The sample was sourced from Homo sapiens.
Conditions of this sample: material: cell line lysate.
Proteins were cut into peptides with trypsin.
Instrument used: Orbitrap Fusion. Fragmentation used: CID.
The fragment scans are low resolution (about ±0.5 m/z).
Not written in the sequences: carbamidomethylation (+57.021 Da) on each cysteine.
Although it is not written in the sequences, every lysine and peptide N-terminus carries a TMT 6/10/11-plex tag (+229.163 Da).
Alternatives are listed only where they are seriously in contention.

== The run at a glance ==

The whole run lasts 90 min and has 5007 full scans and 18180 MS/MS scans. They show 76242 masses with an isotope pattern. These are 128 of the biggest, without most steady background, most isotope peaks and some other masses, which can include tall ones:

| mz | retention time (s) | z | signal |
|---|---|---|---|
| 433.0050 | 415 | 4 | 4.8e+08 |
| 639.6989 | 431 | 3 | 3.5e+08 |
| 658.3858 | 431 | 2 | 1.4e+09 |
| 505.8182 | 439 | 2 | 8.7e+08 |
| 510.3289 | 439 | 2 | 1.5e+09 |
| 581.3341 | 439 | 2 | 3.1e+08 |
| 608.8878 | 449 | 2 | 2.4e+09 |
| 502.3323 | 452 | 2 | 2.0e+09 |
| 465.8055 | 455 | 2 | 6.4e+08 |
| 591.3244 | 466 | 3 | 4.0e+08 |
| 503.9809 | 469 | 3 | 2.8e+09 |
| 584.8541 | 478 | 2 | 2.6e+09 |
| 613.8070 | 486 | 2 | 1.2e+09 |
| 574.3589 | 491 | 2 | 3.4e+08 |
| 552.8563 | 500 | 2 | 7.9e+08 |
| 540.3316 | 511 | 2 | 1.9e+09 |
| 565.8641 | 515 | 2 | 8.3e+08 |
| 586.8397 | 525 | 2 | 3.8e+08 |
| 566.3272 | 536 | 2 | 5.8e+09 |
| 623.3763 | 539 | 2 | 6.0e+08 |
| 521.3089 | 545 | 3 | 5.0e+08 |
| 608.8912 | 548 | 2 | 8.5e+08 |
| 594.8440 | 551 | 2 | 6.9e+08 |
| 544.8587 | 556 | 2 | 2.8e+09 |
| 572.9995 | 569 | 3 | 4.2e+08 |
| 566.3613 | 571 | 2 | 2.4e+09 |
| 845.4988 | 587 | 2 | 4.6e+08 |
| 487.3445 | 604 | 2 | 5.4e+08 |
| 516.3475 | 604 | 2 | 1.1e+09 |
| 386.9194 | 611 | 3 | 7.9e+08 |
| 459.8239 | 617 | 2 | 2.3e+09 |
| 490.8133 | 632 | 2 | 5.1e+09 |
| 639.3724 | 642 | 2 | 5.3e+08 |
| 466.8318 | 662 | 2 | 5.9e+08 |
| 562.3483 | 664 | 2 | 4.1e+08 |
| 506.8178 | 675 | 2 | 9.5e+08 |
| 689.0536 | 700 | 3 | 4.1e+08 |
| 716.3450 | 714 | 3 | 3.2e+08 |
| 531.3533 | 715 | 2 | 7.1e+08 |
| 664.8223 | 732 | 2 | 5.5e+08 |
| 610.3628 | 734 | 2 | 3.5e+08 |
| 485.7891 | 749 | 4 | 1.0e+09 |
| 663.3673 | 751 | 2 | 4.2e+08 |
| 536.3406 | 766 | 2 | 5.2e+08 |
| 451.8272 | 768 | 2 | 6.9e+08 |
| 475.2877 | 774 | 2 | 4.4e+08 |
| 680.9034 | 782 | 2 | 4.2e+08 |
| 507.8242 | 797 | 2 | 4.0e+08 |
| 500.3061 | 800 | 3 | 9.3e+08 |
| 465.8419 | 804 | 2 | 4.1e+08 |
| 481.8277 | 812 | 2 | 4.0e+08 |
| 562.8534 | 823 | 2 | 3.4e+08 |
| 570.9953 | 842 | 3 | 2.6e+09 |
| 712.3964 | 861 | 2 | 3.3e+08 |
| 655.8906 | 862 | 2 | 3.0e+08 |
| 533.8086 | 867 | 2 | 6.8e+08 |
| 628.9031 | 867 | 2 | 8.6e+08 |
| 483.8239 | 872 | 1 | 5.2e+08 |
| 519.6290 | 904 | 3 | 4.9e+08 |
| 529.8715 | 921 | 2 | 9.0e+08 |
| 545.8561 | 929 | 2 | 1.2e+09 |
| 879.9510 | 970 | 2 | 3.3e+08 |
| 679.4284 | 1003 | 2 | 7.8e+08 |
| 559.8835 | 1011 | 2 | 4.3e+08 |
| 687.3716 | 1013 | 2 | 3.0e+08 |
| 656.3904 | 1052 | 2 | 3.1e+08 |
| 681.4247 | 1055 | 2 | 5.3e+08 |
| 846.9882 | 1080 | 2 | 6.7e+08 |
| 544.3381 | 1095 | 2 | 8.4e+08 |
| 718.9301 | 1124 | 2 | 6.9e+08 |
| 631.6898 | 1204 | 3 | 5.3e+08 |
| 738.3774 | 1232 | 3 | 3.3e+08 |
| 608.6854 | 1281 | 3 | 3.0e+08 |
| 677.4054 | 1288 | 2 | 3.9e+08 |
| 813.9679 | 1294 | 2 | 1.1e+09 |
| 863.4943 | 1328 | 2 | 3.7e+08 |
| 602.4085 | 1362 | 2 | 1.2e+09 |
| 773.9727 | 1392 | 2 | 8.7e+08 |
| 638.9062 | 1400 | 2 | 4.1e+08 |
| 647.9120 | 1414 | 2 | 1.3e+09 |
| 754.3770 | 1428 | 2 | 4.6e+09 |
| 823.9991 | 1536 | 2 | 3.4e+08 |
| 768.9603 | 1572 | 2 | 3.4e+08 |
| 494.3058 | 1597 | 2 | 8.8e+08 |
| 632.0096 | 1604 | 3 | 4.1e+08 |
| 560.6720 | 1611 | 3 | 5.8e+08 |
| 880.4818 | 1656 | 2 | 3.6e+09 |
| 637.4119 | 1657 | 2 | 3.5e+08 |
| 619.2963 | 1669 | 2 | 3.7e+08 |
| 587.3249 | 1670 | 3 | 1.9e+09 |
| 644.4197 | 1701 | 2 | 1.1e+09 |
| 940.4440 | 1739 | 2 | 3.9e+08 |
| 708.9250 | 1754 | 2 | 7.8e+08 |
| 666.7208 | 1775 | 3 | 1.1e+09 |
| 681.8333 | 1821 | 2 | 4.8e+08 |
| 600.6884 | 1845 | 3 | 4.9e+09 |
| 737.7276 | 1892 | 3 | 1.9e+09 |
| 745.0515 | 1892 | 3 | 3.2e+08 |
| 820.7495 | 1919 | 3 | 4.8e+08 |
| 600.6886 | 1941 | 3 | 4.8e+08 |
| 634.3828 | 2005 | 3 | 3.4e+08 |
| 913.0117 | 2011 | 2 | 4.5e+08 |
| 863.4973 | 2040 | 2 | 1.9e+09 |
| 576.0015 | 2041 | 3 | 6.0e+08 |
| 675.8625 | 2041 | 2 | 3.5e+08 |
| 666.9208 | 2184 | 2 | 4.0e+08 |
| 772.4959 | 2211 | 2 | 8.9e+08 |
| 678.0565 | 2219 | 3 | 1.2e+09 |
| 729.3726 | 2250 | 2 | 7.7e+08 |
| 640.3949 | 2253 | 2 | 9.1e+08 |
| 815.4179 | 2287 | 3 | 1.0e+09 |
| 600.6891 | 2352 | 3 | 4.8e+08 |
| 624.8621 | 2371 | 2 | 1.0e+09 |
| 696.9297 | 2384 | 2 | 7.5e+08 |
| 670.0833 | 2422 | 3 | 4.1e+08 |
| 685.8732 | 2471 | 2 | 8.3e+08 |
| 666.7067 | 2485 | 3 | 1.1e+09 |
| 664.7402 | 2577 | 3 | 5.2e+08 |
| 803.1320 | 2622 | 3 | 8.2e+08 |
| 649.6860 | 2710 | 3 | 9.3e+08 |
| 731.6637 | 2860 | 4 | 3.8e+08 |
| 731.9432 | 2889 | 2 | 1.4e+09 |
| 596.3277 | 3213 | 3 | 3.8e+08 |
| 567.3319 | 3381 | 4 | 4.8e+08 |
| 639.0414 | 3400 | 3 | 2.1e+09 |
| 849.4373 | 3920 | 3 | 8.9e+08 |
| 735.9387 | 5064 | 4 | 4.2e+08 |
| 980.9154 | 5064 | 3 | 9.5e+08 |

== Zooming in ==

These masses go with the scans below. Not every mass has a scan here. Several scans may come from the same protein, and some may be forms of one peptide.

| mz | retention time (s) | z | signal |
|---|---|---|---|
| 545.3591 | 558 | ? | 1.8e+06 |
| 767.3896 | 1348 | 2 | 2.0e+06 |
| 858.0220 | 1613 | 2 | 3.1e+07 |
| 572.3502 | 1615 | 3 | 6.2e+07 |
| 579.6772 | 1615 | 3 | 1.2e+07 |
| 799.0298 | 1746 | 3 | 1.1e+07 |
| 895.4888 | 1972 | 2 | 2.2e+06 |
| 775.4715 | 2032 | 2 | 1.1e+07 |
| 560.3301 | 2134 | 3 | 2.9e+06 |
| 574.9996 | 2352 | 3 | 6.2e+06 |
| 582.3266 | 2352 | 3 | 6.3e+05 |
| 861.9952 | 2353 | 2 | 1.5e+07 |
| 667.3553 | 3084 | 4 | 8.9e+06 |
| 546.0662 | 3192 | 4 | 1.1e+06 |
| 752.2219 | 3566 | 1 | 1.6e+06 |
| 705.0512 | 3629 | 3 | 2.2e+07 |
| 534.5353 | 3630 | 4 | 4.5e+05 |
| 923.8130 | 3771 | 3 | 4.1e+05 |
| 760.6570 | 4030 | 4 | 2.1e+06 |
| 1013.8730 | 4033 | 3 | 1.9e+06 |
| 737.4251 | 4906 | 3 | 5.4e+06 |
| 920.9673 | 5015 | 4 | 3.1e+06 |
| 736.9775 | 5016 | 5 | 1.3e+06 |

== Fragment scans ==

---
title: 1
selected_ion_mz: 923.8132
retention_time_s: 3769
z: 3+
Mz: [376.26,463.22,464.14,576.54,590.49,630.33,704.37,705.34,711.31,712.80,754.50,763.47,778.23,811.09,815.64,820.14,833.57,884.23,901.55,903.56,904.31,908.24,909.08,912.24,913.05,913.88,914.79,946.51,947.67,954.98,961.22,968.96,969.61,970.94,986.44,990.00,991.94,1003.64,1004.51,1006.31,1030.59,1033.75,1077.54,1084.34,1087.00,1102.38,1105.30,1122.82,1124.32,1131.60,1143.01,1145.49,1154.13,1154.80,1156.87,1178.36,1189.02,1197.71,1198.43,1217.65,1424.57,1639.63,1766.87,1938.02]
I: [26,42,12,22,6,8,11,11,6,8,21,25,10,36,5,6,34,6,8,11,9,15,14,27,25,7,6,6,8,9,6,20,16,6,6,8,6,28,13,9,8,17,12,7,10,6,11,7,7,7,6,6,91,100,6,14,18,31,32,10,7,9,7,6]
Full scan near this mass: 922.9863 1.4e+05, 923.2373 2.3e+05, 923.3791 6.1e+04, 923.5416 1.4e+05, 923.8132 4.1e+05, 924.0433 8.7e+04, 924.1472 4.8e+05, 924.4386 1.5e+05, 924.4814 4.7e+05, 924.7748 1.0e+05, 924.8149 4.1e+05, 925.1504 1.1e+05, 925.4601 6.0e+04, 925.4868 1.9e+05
Sequences that fit:
1) CIESNMLTDMTLQGIEQISK, probability 99%
Protein: DNA-directed RNA polymerase II subunit RPB1 (POLR2A, P24928)
Ions assigned: 376.26 [y1], 463.22 [y2], 576.54 [y3], 704.37 [y4], 833.57 [y5], 1003.64 [y7], 1131.60 [y8], 1077.54 [b7], 1178.36 [b8], 1424.57 [b10], 712.80 [b10^2], 763.47 [b11^2], 820.14 [b12^2], 1766.87 [b13], 884.23 [b13^2], 912.24 [b14^2], 1033.75 [b16^2], 1154.13 [b18^2], 1197.71 [b19^2], 754.50 [b11-18^2], 811.09 [b12-18^2], 903.56 [y14^2 or b14-18^2], 968.96 [b15^2 or y15^2], 464.14 [y2 13C], 1004.51 [y7 13C]

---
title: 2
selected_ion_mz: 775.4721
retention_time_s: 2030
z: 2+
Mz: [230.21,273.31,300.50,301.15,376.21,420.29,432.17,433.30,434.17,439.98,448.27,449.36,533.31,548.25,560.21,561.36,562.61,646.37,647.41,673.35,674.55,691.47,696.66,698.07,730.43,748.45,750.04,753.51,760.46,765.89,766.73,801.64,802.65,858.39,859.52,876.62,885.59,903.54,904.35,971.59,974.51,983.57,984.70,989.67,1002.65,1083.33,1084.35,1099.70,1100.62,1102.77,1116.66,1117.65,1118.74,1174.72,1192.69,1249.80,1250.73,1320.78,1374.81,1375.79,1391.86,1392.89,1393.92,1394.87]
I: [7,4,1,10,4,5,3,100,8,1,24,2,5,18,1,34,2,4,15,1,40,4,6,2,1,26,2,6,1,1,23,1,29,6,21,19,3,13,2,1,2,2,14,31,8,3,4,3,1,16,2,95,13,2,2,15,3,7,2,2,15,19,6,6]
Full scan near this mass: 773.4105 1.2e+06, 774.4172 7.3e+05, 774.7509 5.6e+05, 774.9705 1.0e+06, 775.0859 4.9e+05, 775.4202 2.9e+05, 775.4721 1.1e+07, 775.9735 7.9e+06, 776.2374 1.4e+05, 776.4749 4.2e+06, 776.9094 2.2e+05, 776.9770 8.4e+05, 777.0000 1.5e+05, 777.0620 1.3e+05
Sequences that fit:
1) AFLLQTVDGK, probability 99%
Protein: M-phase inducer phosphatase 2 (CDC25B, P30305)
Ions assigned: 376.21 [y1], 433.30 [y2], 548.25 [y3], 647.41 [y4], 748.45 [y5], 876.62 [y6], 989.67 [y7], 1102.77 [y8], 1249.80 [y9], 301.15 [b1], 448.27 [b2], 561.36 [b3], 674.55 [b4], 802.65 [b5], 903.54 [b6], 1002.65 [b7], 1117.65 [b8], 1174.72 [b9], 730.43 [y5-18], 859.52 [y6-17], 971.59 [y7-18], 885.59 [b6-18], 984.70 [b7-18], 1099.70 [b8-18], 273.31 [a1], 420.29 [a2], 533.31 [a3], 646.37 [a4], 766.73 [precursor-18^2], 434.17 [y2 13C], 449.36 [b2 13C], 904.35 [b6 13C], 1118.74 [b8 13C], 1250.73 [y9 13C]

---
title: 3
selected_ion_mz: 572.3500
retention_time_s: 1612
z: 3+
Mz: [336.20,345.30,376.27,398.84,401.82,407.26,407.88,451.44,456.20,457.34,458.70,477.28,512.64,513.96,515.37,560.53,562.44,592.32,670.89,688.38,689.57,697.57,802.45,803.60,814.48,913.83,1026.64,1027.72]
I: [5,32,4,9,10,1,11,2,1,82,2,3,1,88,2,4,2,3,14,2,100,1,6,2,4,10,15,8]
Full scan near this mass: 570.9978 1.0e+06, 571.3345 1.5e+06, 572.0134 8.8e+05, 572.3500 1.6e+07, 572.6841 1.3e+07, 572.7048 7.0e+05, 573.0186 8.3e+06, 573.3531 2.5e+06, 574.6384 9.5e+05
Sequences that fit:
1) STPVTVVLPDTK, probability 99%
Protein: 116 kDa U5 small nuclear ribonucleoprotein component (EFTUD2, Q15029)
Ions assigned: 376.27 [y1], 477.28 [y2], 592.32 [y3], 689.57 [y4], 345.30 [y4^2], 802.45 [y5], 401.82 [y5^2], 515.37 [b3], 814.48 [b6], 407.88 [b6^2], 457.34 [b7^2], 1026.64 [b8], 513.96 [b8^2], 562.44 [b9^2], 398.84 [b6-18^2], 803.60 [y5 13C], 1027.72 [b8 13C]

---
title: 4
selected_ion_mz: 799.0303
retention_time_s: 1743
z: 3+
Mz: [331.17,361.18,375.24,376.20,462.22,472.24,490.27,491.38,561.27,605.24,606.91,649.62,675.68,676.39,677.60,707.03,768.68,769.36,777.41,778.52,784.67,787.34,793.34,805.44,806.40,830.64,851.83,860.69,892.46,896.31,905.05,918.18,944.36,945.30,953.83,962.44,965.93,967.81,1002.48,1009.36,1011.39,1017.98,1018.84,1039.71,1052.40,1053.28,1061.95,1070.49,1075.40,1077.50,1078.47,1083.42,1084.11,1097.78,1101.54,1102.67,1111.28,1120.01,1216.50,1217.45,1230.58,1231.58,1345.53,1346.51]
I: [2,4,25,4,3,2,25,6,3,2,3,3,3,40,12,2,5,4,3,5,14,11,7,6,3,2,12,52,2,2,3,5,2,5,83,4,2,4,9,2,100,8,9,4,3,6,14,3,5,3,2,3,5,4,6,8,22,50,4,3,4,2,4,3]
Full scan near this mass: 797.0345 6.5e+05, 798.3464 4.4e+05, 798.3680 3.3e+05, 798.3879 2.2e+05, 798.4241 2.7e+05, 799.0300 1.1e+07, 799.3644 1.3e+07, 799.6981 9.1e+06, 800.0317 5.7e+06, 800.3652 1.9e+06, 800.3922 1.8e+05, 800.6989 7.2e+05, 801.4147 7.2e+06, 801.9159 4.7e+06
Sequences that fit:
1) MTVDESGQLISCSMDDTVR with a sodium ion in place of a proton (+21.982 Da); the site is not settled, probability 90%
Protein: WD repeat-containing protein 1 (WDR1, O75083)
Ions assigned: 375.24 [y3], 490.27 [y4], 605.24 [y5], 1070.49 [y9], 784.67 [y14^2], 860.69 [y15^2], 918.18 [y16^2], 1017.98 [y18^2], 361.18 [b1], 462.22 [b2], 561.27 [b3], 676.39 [b4], 606.91 [b9^2], 707.03 [b11^2], 787.34 [b12^2], 953.83 [b15^2], 1011.39 [b16^2], 1061.95 [b17^2], 1111.28 [b18^2], 472.24 [y4-18], 805.44 [y7-18], 851.83 [y15-17^2 or y15-18^2], 376.20 [y3 13C], 491.38 [y4 13C]

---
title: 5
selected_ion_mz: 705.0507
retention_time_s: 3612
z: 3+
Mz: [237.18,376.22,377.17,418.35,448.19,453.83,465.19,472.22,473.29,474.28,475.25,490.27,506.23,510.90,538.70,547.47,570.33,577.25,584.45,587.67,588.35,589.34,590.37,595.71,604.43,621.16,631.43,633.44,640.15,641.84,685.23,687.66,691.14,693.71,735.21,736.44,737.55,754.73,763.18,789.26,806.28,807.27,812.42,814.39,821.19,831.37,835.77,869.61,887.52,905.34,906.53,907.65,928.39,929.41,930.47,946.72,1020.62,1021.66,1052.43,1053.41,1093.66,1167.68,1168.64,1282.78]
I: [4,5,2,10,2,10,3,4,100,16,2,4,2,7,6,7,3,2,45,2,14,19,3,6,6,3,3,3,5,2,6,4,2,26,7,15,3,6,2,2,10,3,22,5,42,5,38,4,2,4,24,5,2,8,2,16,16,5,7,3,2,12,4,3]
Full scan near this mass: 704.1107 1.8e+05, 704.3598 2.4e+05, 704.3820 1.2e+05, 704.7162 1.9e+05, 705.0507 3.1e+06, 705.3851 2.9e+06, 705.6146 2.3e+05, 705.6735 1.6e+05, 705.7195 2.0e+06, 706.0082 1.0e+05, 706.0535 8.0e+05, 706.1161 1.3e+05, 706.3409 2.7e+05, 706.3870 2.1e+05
Sequences that fit:
1) FLVFVANFDENDPK, probability 99%
Protein: Rab GDP dissociation inhibitor alpha (GDI1, P31150)
Ions assigned: 376.22 [y1], 473.29 [y2], 237.18 [y2^2], 588.35 [y3], 831.37 [y5], 1093.66 [y7], 547.47 [y7^2], 604.43 [y8^2], 812.42 [y12^2], 490.27 [b2], 589.34 [b3], 736.44 [b4], 418.35 [b5^2], 906.53 [b6], 453.83 [b6^2], 1020.62 [b7], 510.90 [b7^2], 1167.68 [b8], 584.45 [b8^2], 1282.78 [b9], 641.84 [b9^2], 821.19 [b12^2], 570.33 [y3-18], 814.39 [y5-17], 928.39 [y6-18], 929.41 [y6-17], 472.22 [b2-18], 474.28 [y2 13C], 590.37 [b3 13C], 737.55 [b4 13C], 907.65 [b6 13C], 930.47 [y6-17 13C], 1021.66 [b7 13C], 1168.64 [b8 13C]

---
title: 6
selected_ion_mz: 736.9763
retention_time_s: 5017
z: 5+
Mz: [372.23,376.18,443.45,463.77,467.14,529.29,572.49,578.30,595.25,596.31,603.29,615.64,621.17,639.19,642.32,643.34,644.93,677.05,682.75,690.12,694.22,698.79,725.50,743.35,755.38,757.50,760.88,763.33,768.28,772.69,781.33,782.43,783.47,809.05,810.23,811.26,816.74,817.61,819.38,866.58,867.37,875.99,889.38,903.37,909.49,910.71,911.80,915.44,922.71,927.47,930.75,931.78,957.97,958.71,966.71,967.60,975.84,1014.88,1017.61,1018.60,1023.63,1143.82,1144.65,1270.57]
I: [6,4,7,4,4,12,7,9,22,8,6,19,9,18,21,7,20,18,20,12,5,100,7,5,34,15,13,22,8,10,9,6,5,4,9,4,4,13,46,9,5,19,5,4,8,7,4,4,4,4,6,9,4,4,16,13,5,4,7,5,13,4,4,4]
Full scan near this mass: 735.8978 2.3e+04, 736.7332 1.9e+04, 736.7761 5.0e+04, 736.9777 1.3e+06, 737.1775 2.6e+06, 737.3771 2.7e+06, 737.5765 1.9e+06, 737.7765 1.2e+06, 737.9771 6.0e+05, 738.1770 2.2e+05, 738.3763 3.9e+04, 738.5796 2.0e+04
Sequences that fit:
1) DAIITCNPEEFIVEALQLPNFQQSVQEYR, probability 99%
Protein: Zinc phosphodiesterase ELAC protein 2 (ELAC2, Q9BQ52)
Ions assigned: 467.14 [y3], 595.25 [y4], 694.22 [y5], 781.33 [y6], 909.49 [y7], 698.79 [y11^2], 819.38 [y13^2], 529.29 [b3], 642.32 [b4], 743.35 [b5], 903.37 [b6], 1017.61 [b7], 578.30 [y4-17], 763.33 [y6-18], 725.50 [b5-18], 866.58 [y14-18^2 or b13^2], 966.71 [b15^2 or y16-18^2], 596.31 [y4 13C], 643.34 [b4 13C], 1018.60 [b7 13C]

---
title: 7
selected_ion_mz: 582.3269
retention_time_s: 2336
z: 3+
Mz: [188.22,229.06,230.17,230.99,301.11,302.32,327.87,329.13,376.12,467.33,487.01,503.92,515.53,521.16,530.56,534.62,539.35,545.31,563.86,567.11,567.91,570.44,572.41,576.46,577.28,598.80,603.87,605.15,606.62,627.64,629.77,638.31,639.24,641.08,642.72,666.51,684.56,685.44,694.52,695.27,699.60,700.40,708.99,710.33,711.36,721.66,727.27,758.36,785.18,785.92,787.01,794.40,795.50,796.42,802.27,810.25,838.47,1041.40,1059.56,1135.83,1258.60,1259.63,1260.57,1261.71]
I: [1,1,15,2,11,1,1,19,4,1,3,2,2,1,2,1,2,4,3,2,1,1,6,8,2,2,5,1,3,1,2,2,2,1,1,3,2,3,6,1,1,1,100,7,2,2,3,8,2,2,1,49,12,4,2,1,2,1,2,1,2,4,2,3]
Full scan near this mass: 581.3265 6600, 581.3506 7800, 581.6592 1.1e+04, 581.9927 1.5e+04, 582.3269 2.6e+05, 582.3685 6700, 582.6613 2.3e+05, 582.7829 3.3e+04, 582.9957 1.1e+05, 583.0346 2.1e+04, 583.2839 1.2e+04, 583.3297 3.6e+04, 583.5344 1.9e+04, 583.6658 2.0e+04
Sequences that fit:
1) VPLFSPNFSEK plus a sodium ion in place of a proton (+21.982 Da), site not determined, probability 85%
Protein: Zinc phosphodiesterase ELAC protein 2 (ELAC2, Q9BQ52)
Ions assigned: 376.12 [y1], 487.01 [y6^2], 603.87 [y8^2], 708.99 [y10^2], 329.13 [b1], 685.44 [b10^2], 301.11 [a1], 576.46 [precursor-18^3]

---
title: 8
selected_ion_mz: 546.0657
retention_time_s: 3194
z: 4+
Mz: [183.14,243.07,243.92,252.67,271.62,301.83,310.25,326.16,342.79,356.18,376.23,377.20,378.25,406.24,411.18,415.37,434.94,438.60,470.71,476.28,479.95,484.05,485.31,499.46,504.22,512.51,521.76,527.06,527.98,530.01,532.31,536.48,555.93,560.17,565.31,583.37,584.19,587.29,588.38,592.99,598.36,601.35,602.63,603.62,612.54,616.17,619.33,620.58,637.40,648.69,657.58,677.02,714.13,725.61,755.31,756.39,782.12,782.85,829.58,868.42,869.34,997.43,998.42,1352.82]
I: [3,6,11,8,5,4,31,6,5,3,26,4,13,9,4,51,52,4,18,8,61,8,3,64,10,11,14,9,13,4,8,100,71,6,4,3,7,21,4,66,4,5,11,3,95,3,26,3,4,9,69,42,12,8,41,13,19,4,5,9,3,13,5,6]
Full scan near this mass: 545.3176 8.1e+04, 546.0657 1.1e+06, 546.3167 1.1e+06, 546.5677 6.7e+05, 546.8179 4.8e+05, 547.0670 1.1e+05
Sequences that fit:
1) EVEPALELLEPIDQK, probability 99%
Protein: Rab GDP dissociation inhibitor alpha (GDI1, P31150)
Ions assigned: 376.23 [y1], 504.22 [y2], 252.67 [y2^2], 619.33 [y3], 310.25 [y3^2], 829.58 [y5], 415.37 [y5^2], 479.95 [y6^2], 536.48 [y7^2], 592.99 [y8^2], 657.58 [y9^2], 714.13 [y10^2], 587.29 [b3], 755.31 [b5], 378.25 [b5^2], 868.42 [b6], 434.94 [b6^2], 997.43 [b7], 499.46 [b7^2], 555.93 [b8^2], 612.54 [b9^2], 1352.82 [b10], 677.02 [b10^2], 725.61 [b11^2], 782.12 [b12^2], 601.35 [y3-18], 377.20 [y1 13C], 588.38 [b3 13C], 756.39 [b5 13C], 869.34 [b6 13C], 998.42 [b7 13C]

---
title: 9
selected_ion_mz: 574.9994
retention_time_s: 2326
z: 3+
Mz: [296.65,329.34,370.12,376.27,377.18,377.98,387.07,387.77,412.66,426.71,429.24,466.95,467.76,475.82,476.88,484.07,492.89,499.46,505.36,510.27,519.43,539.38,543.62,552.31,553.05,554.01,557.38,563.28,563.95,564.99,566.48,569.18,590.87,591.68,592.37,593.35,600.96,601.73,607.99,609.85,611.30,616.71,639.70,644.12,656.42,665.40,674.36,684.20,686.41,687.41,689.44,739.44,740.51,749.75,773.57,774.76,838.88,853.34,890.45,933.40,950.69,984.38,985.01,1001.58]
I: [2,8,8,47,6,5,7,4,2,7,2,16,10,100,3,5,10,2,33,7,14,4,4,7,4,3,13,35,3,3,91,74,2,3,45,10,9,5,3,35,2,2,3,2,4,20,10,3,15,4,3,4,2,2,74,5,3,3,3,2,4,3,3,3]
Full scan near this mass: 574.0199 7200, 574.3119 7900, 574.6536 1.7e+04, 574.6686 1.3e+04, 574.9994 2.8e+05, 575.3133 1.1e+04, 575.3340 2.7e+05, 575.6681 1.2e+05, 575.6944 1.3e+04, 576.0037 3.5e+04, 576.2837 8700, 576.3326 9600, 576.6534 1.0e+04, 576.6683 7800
Against scan 7, the neutral mass is about 21.98 Da lighter. The peaks in common include scan 7's b1 and y1. Shifted by that mass, divided by the ion's charge: scan 7's b10^2 to 674.36, y6^2 to 475.82.
Sequences that fit:
1) VPLFSPNFSEK, probability 99%
Protein: Zinc phosphodiesterase ELAC protein 2 (ELAC2, Q9BQ52)
Ions assigned: 376.27 [y1], 505.36 [y2], 592.37 [y3], 739.44 [y4], 370.12 [y4^2], 950.69 [y6], 475.82 [y6^2], 519.43 [y7^2], 329.34 [b1], 539.38 [b3], 686.41 [b4], 773.57 [b5], 492.89 [b7^2], 566.48 [b8^2], 609.85 [b9^2], 674.36 [b10^2], 466.95 [y6-18^2], 557.38 [b8-18^2], 600.96 [b9-18^2], 665.40 [b10-18^2], 569.18 [precursor-18^3], 377.18 [y1 13C], 593.35 [y3 13C], 687.41 [b4 13C], 740.51 [y4 13C], 774.76 [b5 13C]

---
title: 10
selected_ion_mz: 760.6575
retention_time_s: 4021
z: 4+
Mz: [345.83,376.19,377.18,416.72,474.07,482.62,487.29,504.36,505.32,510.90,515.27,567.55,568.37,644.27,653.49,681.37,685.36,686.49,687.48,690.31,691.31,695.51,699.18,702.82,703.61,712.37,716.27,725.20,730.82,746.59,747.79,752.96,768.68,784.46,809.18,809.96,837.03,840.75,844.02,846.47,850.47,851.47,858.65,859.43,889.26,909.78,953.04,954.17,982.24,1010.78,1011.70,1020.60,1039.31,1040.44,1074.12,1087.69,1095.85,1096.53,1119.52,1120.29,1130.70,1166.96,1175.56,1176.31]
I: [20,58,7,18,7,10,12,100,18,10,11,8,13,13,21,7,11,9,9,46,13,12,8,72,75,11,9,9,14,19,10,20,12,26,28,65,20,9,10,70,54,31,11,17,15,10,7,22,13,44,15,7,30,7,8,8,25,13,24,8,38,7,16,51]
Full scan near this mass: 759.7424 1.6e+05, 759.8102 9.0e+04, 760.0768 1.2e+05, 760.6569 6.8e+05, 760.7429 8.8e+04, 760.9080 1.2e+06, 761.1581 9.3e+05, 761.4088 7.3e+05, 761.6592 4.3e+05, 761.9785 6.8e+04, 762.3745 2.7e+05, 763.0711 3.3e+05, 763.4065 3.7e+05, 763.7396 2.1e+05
Sequences that fit:
1) SVVSTFPMGSTVLDQQLGCLWQK, probability 99%
Protein: WD repeat-containing protein 1 (WDR1, O75083)
Ions assigned: 376.19 [y1], 504.36 [y2], 690.31 [y3], 345.83 [y3^2], 1020.60 [y6], 510.90 [y6^2], 567.55 [y7^2], 695.51 [y9^2], 752.96 [y10^2], 859.43 [y12^2], 909.78 [y13^2], 953.04 [y14^2], 1095.85 [y17^2], 515.27 [b3], 703.61 [b5], 850.47 [b6], 712.37 [b12^2], 768.68 [b13^2], 954.17 [b16^2], 1010.78 [b17^2], 1039.31 [b18^2], 1119.52 [b19^2], 1175.56 [b20^2], 685.36 [b5-18], 653.49 [b11-18^2], 702.82 [b12-18^2], 487.29 [a3 or y2-17], 377.18 [y1 13C], 505.32 [y2 13C], 691.31 [y3 13C], 851.47 [b6 13C]

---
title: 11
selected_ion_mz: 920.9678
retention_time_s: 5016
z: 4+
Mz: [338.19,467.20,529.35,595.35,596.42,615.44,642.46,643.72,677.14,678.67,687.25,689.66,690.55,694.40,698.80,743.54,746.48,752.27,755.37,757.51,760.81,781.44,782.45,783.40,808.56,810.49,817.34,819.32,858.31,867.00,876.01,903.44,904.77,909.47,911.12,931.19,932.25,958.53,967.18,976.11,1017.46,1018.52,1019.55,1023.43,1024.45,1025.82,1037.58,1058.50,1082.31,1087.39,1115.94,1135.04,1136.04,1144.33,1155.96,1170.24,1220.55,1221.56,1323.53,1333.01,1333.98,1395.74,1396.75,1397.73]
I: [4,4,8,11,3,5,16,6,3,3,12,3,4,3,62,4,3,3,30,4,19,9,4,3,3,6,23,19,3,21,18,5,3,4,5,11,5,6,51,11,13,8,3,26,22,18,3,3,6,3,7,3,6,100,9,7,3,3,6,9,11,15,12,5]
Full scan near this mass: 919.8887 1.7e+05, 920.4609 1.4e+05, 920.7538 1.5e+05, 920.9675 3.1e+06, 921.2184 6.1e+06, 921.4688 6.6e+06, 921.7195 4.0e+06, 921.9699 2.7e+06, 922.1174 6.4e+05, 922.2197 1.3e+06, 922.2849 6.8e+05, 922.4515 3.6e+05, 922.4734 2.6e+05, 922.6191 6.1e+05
Same neutral mass as scan 6, in a different charge state and at about the same time. Recurring here: that scan's b6, b7, y3, y4, y5, y6, y7 and y11^2.
Sequences that fit:
1) DAIITCNPEEFIVEALQLPNFQQSVQEYR, probability 99%
Protein: Zinc phosphodiesterase ELAC protein 2 (ELAC2, Q9BQ52)
Ions assigned: 338.19 [y2], 467.20 [y3], 595.35 [y4], 694.40 [y5], 781.44 [y6], 909.47 [y7], 1037.58 [y8], 1395.74 [y11], 698.80 [y11^2], 755.37 [y12^2], 911.12 [y15^2], 1333.01 [y22^2], 529.35 [b3], 642.46 [b4], 743.54 [b5], 903.44 [b6], 1017.46 [b7], 931.19 [b14^2], 1023.43 [b16^2], 596.42 [y4 13C], 782.45 [y6 13C], 1018.52 [b7 13C], 1396.75 [y11 13C]

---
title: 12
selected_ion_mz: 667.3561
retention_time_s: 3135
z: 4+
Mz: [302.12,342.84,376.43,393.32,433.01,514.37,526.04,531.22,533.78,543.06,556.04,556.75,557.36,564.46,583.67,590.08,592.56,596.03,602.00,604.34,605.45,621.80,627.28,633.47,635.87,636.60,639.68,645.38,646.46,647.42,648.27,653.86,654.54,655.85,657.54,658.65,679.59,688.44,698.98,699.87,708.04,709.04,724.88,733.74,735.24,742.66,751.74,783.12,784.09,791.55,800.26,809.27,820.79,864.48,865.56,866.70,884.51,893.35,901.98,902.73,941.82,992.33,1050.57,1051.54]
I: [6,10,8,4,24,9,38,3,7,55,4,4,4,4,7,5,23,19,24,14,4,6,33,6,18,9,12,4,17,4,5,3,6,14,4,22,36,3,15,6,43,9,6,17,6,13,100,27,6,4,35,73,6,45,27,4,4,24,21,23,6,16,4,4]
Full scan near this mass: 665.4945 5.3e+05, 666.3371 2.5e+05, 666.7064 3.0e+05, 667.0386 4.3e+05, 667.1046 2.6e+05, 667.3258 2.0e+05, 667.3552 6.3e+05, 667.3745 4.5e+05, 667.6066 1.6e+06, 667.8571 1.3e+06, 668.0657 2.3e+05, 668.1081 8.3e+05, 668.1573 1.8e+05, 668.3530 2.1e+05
Sequences that fit:
1) FGAVFLWDSGSSVGEITGHNK, probability 99%
Protein: WD repeat-containing protein 1 (WDR1, O75083)
Ions assigned: 627.28 [y3], 342.84 [y4^2], 393.32 [y5^2], 514.37 [y7^2], 543.06 [y8^2], 592.56 [y9^2], 635.87 [y10^2], 679.59 [y11^2], 708.04 [y12^2], 751.74 [y13^2], 809.27 [y14^2], 901.98 [y15^2], 602.00 [y15^3], 639.68 [y16^3], 604.34 [b4], 864.48 [b6], 1050.57 [b7], 526.04 [b7^2], 992.33 [b17^2], 646.46 [b10-18^2], 783.12 [b13-18^2], 698.98 [b11^2 or y12-18^2], 742.66 [b12^2 or y13-18^2], 605.45 [b4 13C], 865.56 [b6 13C]

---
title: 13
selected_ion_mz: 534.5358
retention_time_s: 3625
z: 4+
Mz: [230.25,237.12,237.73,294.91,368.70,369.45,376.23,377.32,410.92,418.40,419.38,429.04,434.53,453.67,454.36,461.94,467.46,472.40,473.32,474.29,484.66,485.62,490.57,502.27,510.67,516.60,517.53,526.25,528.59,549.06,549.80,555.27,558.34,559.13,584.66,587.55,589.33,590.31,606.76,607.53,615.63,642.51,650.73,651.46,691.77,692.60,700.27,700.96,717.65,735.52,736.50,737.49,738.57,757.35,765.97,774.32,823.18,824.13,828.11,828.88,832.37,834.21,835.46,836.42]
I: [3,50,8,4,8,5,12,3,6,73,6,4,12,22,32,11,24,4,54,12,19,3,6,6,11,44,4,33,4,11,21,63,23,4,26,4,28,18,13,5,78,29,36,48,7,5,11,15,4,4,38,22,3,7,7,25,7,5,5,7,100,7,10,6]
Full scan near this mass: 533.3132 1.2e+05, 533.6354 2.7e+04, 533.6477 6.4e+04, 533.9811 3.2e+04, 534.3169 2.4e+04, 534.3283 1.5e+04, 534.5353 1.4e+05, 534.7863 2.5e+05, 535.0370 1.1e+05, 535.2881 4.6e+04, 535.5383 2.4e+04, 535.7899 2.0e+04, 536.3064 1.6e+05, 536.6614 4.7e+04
Compared with scan 5, this peptide measures about 21.98 Da heavier. The peaks in common include scan 5's b3, b4, b7^2, b8^2, y1, y2 and y2^2. Moved by the same mass, divided by the ion's charge: scan 5's b12^2 to 832.37, y7^2 to 558.34, y8^2 to 615.63.
Sequences that fit:
1) FLVFVANFDENDPK plus a sodium ion in place of a proton (+21.982 Da), site not determined, probability 90%
Protein: Rab GDP dissociation inhibitor alpha (GDI1, P31150)
Ions assigned: 376.23 [y1], 473.32 [y2], 237.12 [y2^2], 484.66 [y6^2], 558.34 [y7^2], 615.63 [y8^2], 650.73 [y9^2], 700.27 [y10^2], 589.33 [b3], 736.50 [b4], 835.46 [b5], 510.67 [b7^2], 584.66 [b8^2], 832.37 [b12^2], 472.40 [b2-18], 774.32 [b11^2 or y11^2], 474.29 [y2 13C], 737.49 [b4 13C], 836.42 [b5 13C]

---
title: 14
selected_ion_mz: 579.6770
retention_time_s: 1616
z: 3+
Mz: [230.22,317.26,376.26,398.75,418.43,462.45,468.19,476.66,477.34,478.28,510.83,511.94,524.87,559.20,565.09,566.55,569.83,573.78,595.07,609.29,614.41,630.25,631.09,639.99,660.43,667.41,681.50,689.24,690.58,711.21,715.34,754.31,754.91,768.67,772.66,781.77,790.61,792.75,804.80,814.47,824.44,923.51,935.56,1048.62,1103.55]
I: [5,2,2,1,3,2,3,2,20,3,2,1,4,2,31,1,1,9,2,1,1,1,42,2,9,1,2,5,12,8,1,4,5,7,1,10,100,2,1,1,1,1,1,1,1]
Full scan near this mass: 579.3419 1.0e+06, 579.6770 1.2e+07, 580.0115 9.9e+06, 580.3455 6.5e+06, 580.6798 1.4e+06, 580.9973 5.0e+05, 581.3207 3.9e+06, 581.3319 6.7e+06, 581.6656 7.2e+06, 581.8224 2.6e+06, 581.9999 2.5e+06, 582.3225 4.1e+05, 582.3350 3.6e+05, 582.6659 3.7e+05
Sequences that fit: no reliable match

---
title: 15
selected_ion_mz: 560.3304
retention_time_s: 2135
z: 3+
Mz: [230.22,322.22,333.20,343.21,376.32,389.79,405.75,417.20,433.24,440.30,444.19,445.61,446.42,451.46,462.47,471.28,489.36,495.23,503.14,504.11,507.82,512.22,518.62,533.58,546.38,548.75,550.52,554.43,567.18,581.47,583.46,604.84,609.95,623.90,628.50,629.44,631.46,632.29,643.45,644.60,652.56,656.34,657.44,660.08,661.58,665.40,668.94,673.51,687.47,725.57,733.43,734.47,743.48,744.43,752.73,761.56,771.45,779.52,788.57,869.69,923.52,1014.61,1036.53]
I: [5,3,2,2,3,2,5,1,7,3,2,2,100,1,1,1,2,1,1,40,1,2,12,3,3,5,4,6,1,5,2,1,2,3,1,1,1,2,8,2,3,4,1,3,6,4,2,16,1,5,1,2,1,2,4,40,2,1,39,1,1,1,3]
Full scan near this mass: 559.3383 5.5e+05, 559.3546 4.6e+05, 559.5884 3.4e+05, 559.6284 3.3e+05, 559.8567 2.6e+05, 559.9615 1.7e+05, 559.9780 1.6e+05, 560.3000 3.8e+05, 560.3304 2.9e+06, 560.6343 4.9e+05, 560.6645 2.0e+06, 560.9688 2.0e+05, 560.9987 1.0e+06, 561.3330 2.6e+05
Sequences that fit:
1) LQSDDILPLGK with a sodium ion in place of a proton (+21.982 Da) (unlocalised), probability 90%
Protein: ATP-dependent RNA helicase DHX30 (DHX30, Q7L2E3)
Ions assigned: 376.32 [y1], 433.24 [y2], 546.38 [y3], 643.45 [y4], 322.22 [y4^2], 504.11 [y7^2], 668.94 [y10^2], 343.21 [b1], 673.51 [b4], 405.75 [b5^2], 923.52 [b6], 1036.53 [b7], 518.62 [b7^2], 623.90 [b9^2], 652.56 [b10^2], 656.34 [b4-17], 644.60 [y4 13C], 657.44 [b4-17 13C]

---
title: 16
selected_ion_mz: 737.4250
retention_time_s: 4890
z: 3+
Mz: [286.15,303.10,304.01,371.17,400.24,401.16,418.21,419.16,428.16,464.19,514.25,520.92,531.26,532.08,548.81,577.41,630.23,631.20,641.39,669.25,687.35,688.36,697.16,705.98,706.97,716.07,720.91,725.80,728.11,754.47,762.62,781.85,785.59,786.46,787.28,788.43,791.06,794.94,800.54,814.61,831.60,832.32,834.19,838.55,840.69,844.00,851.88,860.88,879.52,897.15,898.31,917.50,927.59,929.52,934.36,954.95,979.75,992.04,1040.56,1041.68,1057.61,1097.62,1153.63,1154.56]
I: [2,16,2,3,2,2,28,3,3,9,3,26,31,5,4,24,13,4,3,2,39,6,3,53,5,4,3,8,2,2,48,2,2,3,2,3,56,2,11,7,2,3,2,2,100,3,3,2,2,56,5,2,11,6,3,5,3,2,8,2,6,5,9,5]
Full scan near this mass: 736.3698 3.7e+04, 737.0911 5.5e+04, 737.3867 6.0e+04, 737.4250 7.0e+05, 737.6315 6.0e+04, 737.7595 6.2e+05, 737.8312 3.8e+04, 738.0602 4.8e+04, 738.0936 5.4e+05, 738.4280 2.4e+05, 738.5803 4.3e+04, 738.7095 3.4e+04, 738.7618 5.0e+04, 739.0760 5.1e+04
Sequences that fit:
1) AVDEAVILLQEIGVLDQR, probability 99%
Protein: ATP-dependent RNA helicase DHX30 (DHX30, Q7L2E3)
Ions assigned: 303.10 [y2], 418.21 [y3], 531.26 [y4], 630.23 [y5], 687.35 [y6], 800.54 [y7], 929.52 [y8], 1057.61 [y9], 814.61 [b6], 927.59 [b7], 464.19 [b7^2], 1040.56 [b8], 1153.63 [b9], 641.39 [b10^2], 705.98 [b11^2], 762.62 [b12^2], 791.06 [b13^2], 840.69 [b14^2], 897.15 [b15^2], 286.15 [y2-17], 514.25 [y4-17], 419.16 [y3 13C], 532.08 [y4 13C], 631.20 [y5 13C], 688.36 [y6 13C], 1041.68 [b8 13C], 1154.56 [b9 13C]

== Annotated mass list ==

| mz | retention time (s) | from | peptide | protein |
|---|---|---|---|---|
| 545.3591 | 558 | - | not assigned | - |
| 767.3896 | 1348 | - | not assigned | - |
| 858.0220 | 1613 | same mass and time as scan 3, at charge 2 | STPVTVVLPDTK | EFTUD2 |
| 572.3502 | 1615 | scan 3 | STPVTVVLPDTK | EFTUD2 |
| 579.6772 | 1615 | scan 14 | not assigned | - |
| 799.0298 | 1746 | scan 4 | MTVDESGQLISCSMDDTVR plus a sodium ion in place of a proton (+21.982 Da), site not determined | WDR1 |
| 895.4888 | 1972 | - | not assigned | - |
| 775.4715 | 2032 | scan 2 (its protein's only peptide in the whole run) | AFLLQTVDGK | CDC25B (rests on one peptide) |
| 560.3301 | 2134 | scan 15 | LQSDDILPLGK with a sodium ion in place of a proton (+21.982 Da) (unlocalised) | DHX30 |
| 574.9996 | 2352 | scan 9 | VPLFSPNFSEK | ELAC2 |
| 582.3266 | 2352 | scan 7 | VPLFSPNFSEK with a sodium ion in place of a proton (+21.982 Da); the site is not settled | ELAC2 |
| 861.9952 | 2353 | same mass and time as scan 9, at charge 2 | VPLFSPNFSEK | ELAC2 |
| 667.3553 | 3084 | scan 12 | FGAVFLWDSGSSVGEITGHNK | WDR1 |
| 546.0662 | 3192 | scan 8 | EVEPALELLEPIDQK | GDI1 |
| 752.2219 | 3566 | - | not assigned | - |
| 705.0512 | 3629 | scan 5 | FLVFVANFDENDPK | GDI1 |
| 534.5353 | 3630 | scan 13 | FLVFVANFDENDPK with a sodium ion in place of a proton (+21.982 Da) (unlocalised) | GDI1 |
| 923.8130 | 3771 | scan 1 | CIESNMLTDMTLQGIEQISK | POLR2A |
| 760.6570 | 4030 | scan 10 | SVVSTFPMGSTVLDQQLGCLWQK | WDR1 |
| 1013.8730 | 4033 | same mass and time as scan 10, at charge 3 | SVVSTFPMGSTVLDQQLGCLWQK | WDR1 |
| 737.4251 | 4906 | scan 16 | AVDEAVILLQEIGVLDQR | DHX30 |
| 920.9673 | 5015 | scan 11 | DAIITCNPEEFIVEALQLPNFQQSVQEYR | ELAC2 |
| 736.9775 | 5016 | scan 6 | DAIITCNPEEFIVEALQLPNFQQSVQEYR | ELAC2 |

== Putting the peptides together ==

- Scans 4, 10 and 12: 3 peptides of WD repeat-containing protein 1 (WDR1, O75083). These scans cover residues 127-147, 267-289 and 371-389 of its 606 residues.
- Scans 5, 8 and 13: 2 peptides of Rab GDP dissociation inhibitor alpha (GDI1, P31150). These scans cover residues 143-156 and 365-379 of its 447 residues.
- Scans 6, 7, 9 and 11: 2 peptides of Zinc phosphodiesterase ELAC protein 2 (ELAC2, Q9BQ52). These scans cover residues 436-464 and 732-742 of its 826 residues.
- Scans 15 and 16: 2 peptides of ATP-dependent RNA helicase DHX30 (DHX30, Q7L2E3). These scans cover residues 378-388 and 847-864 of its 1194 residues.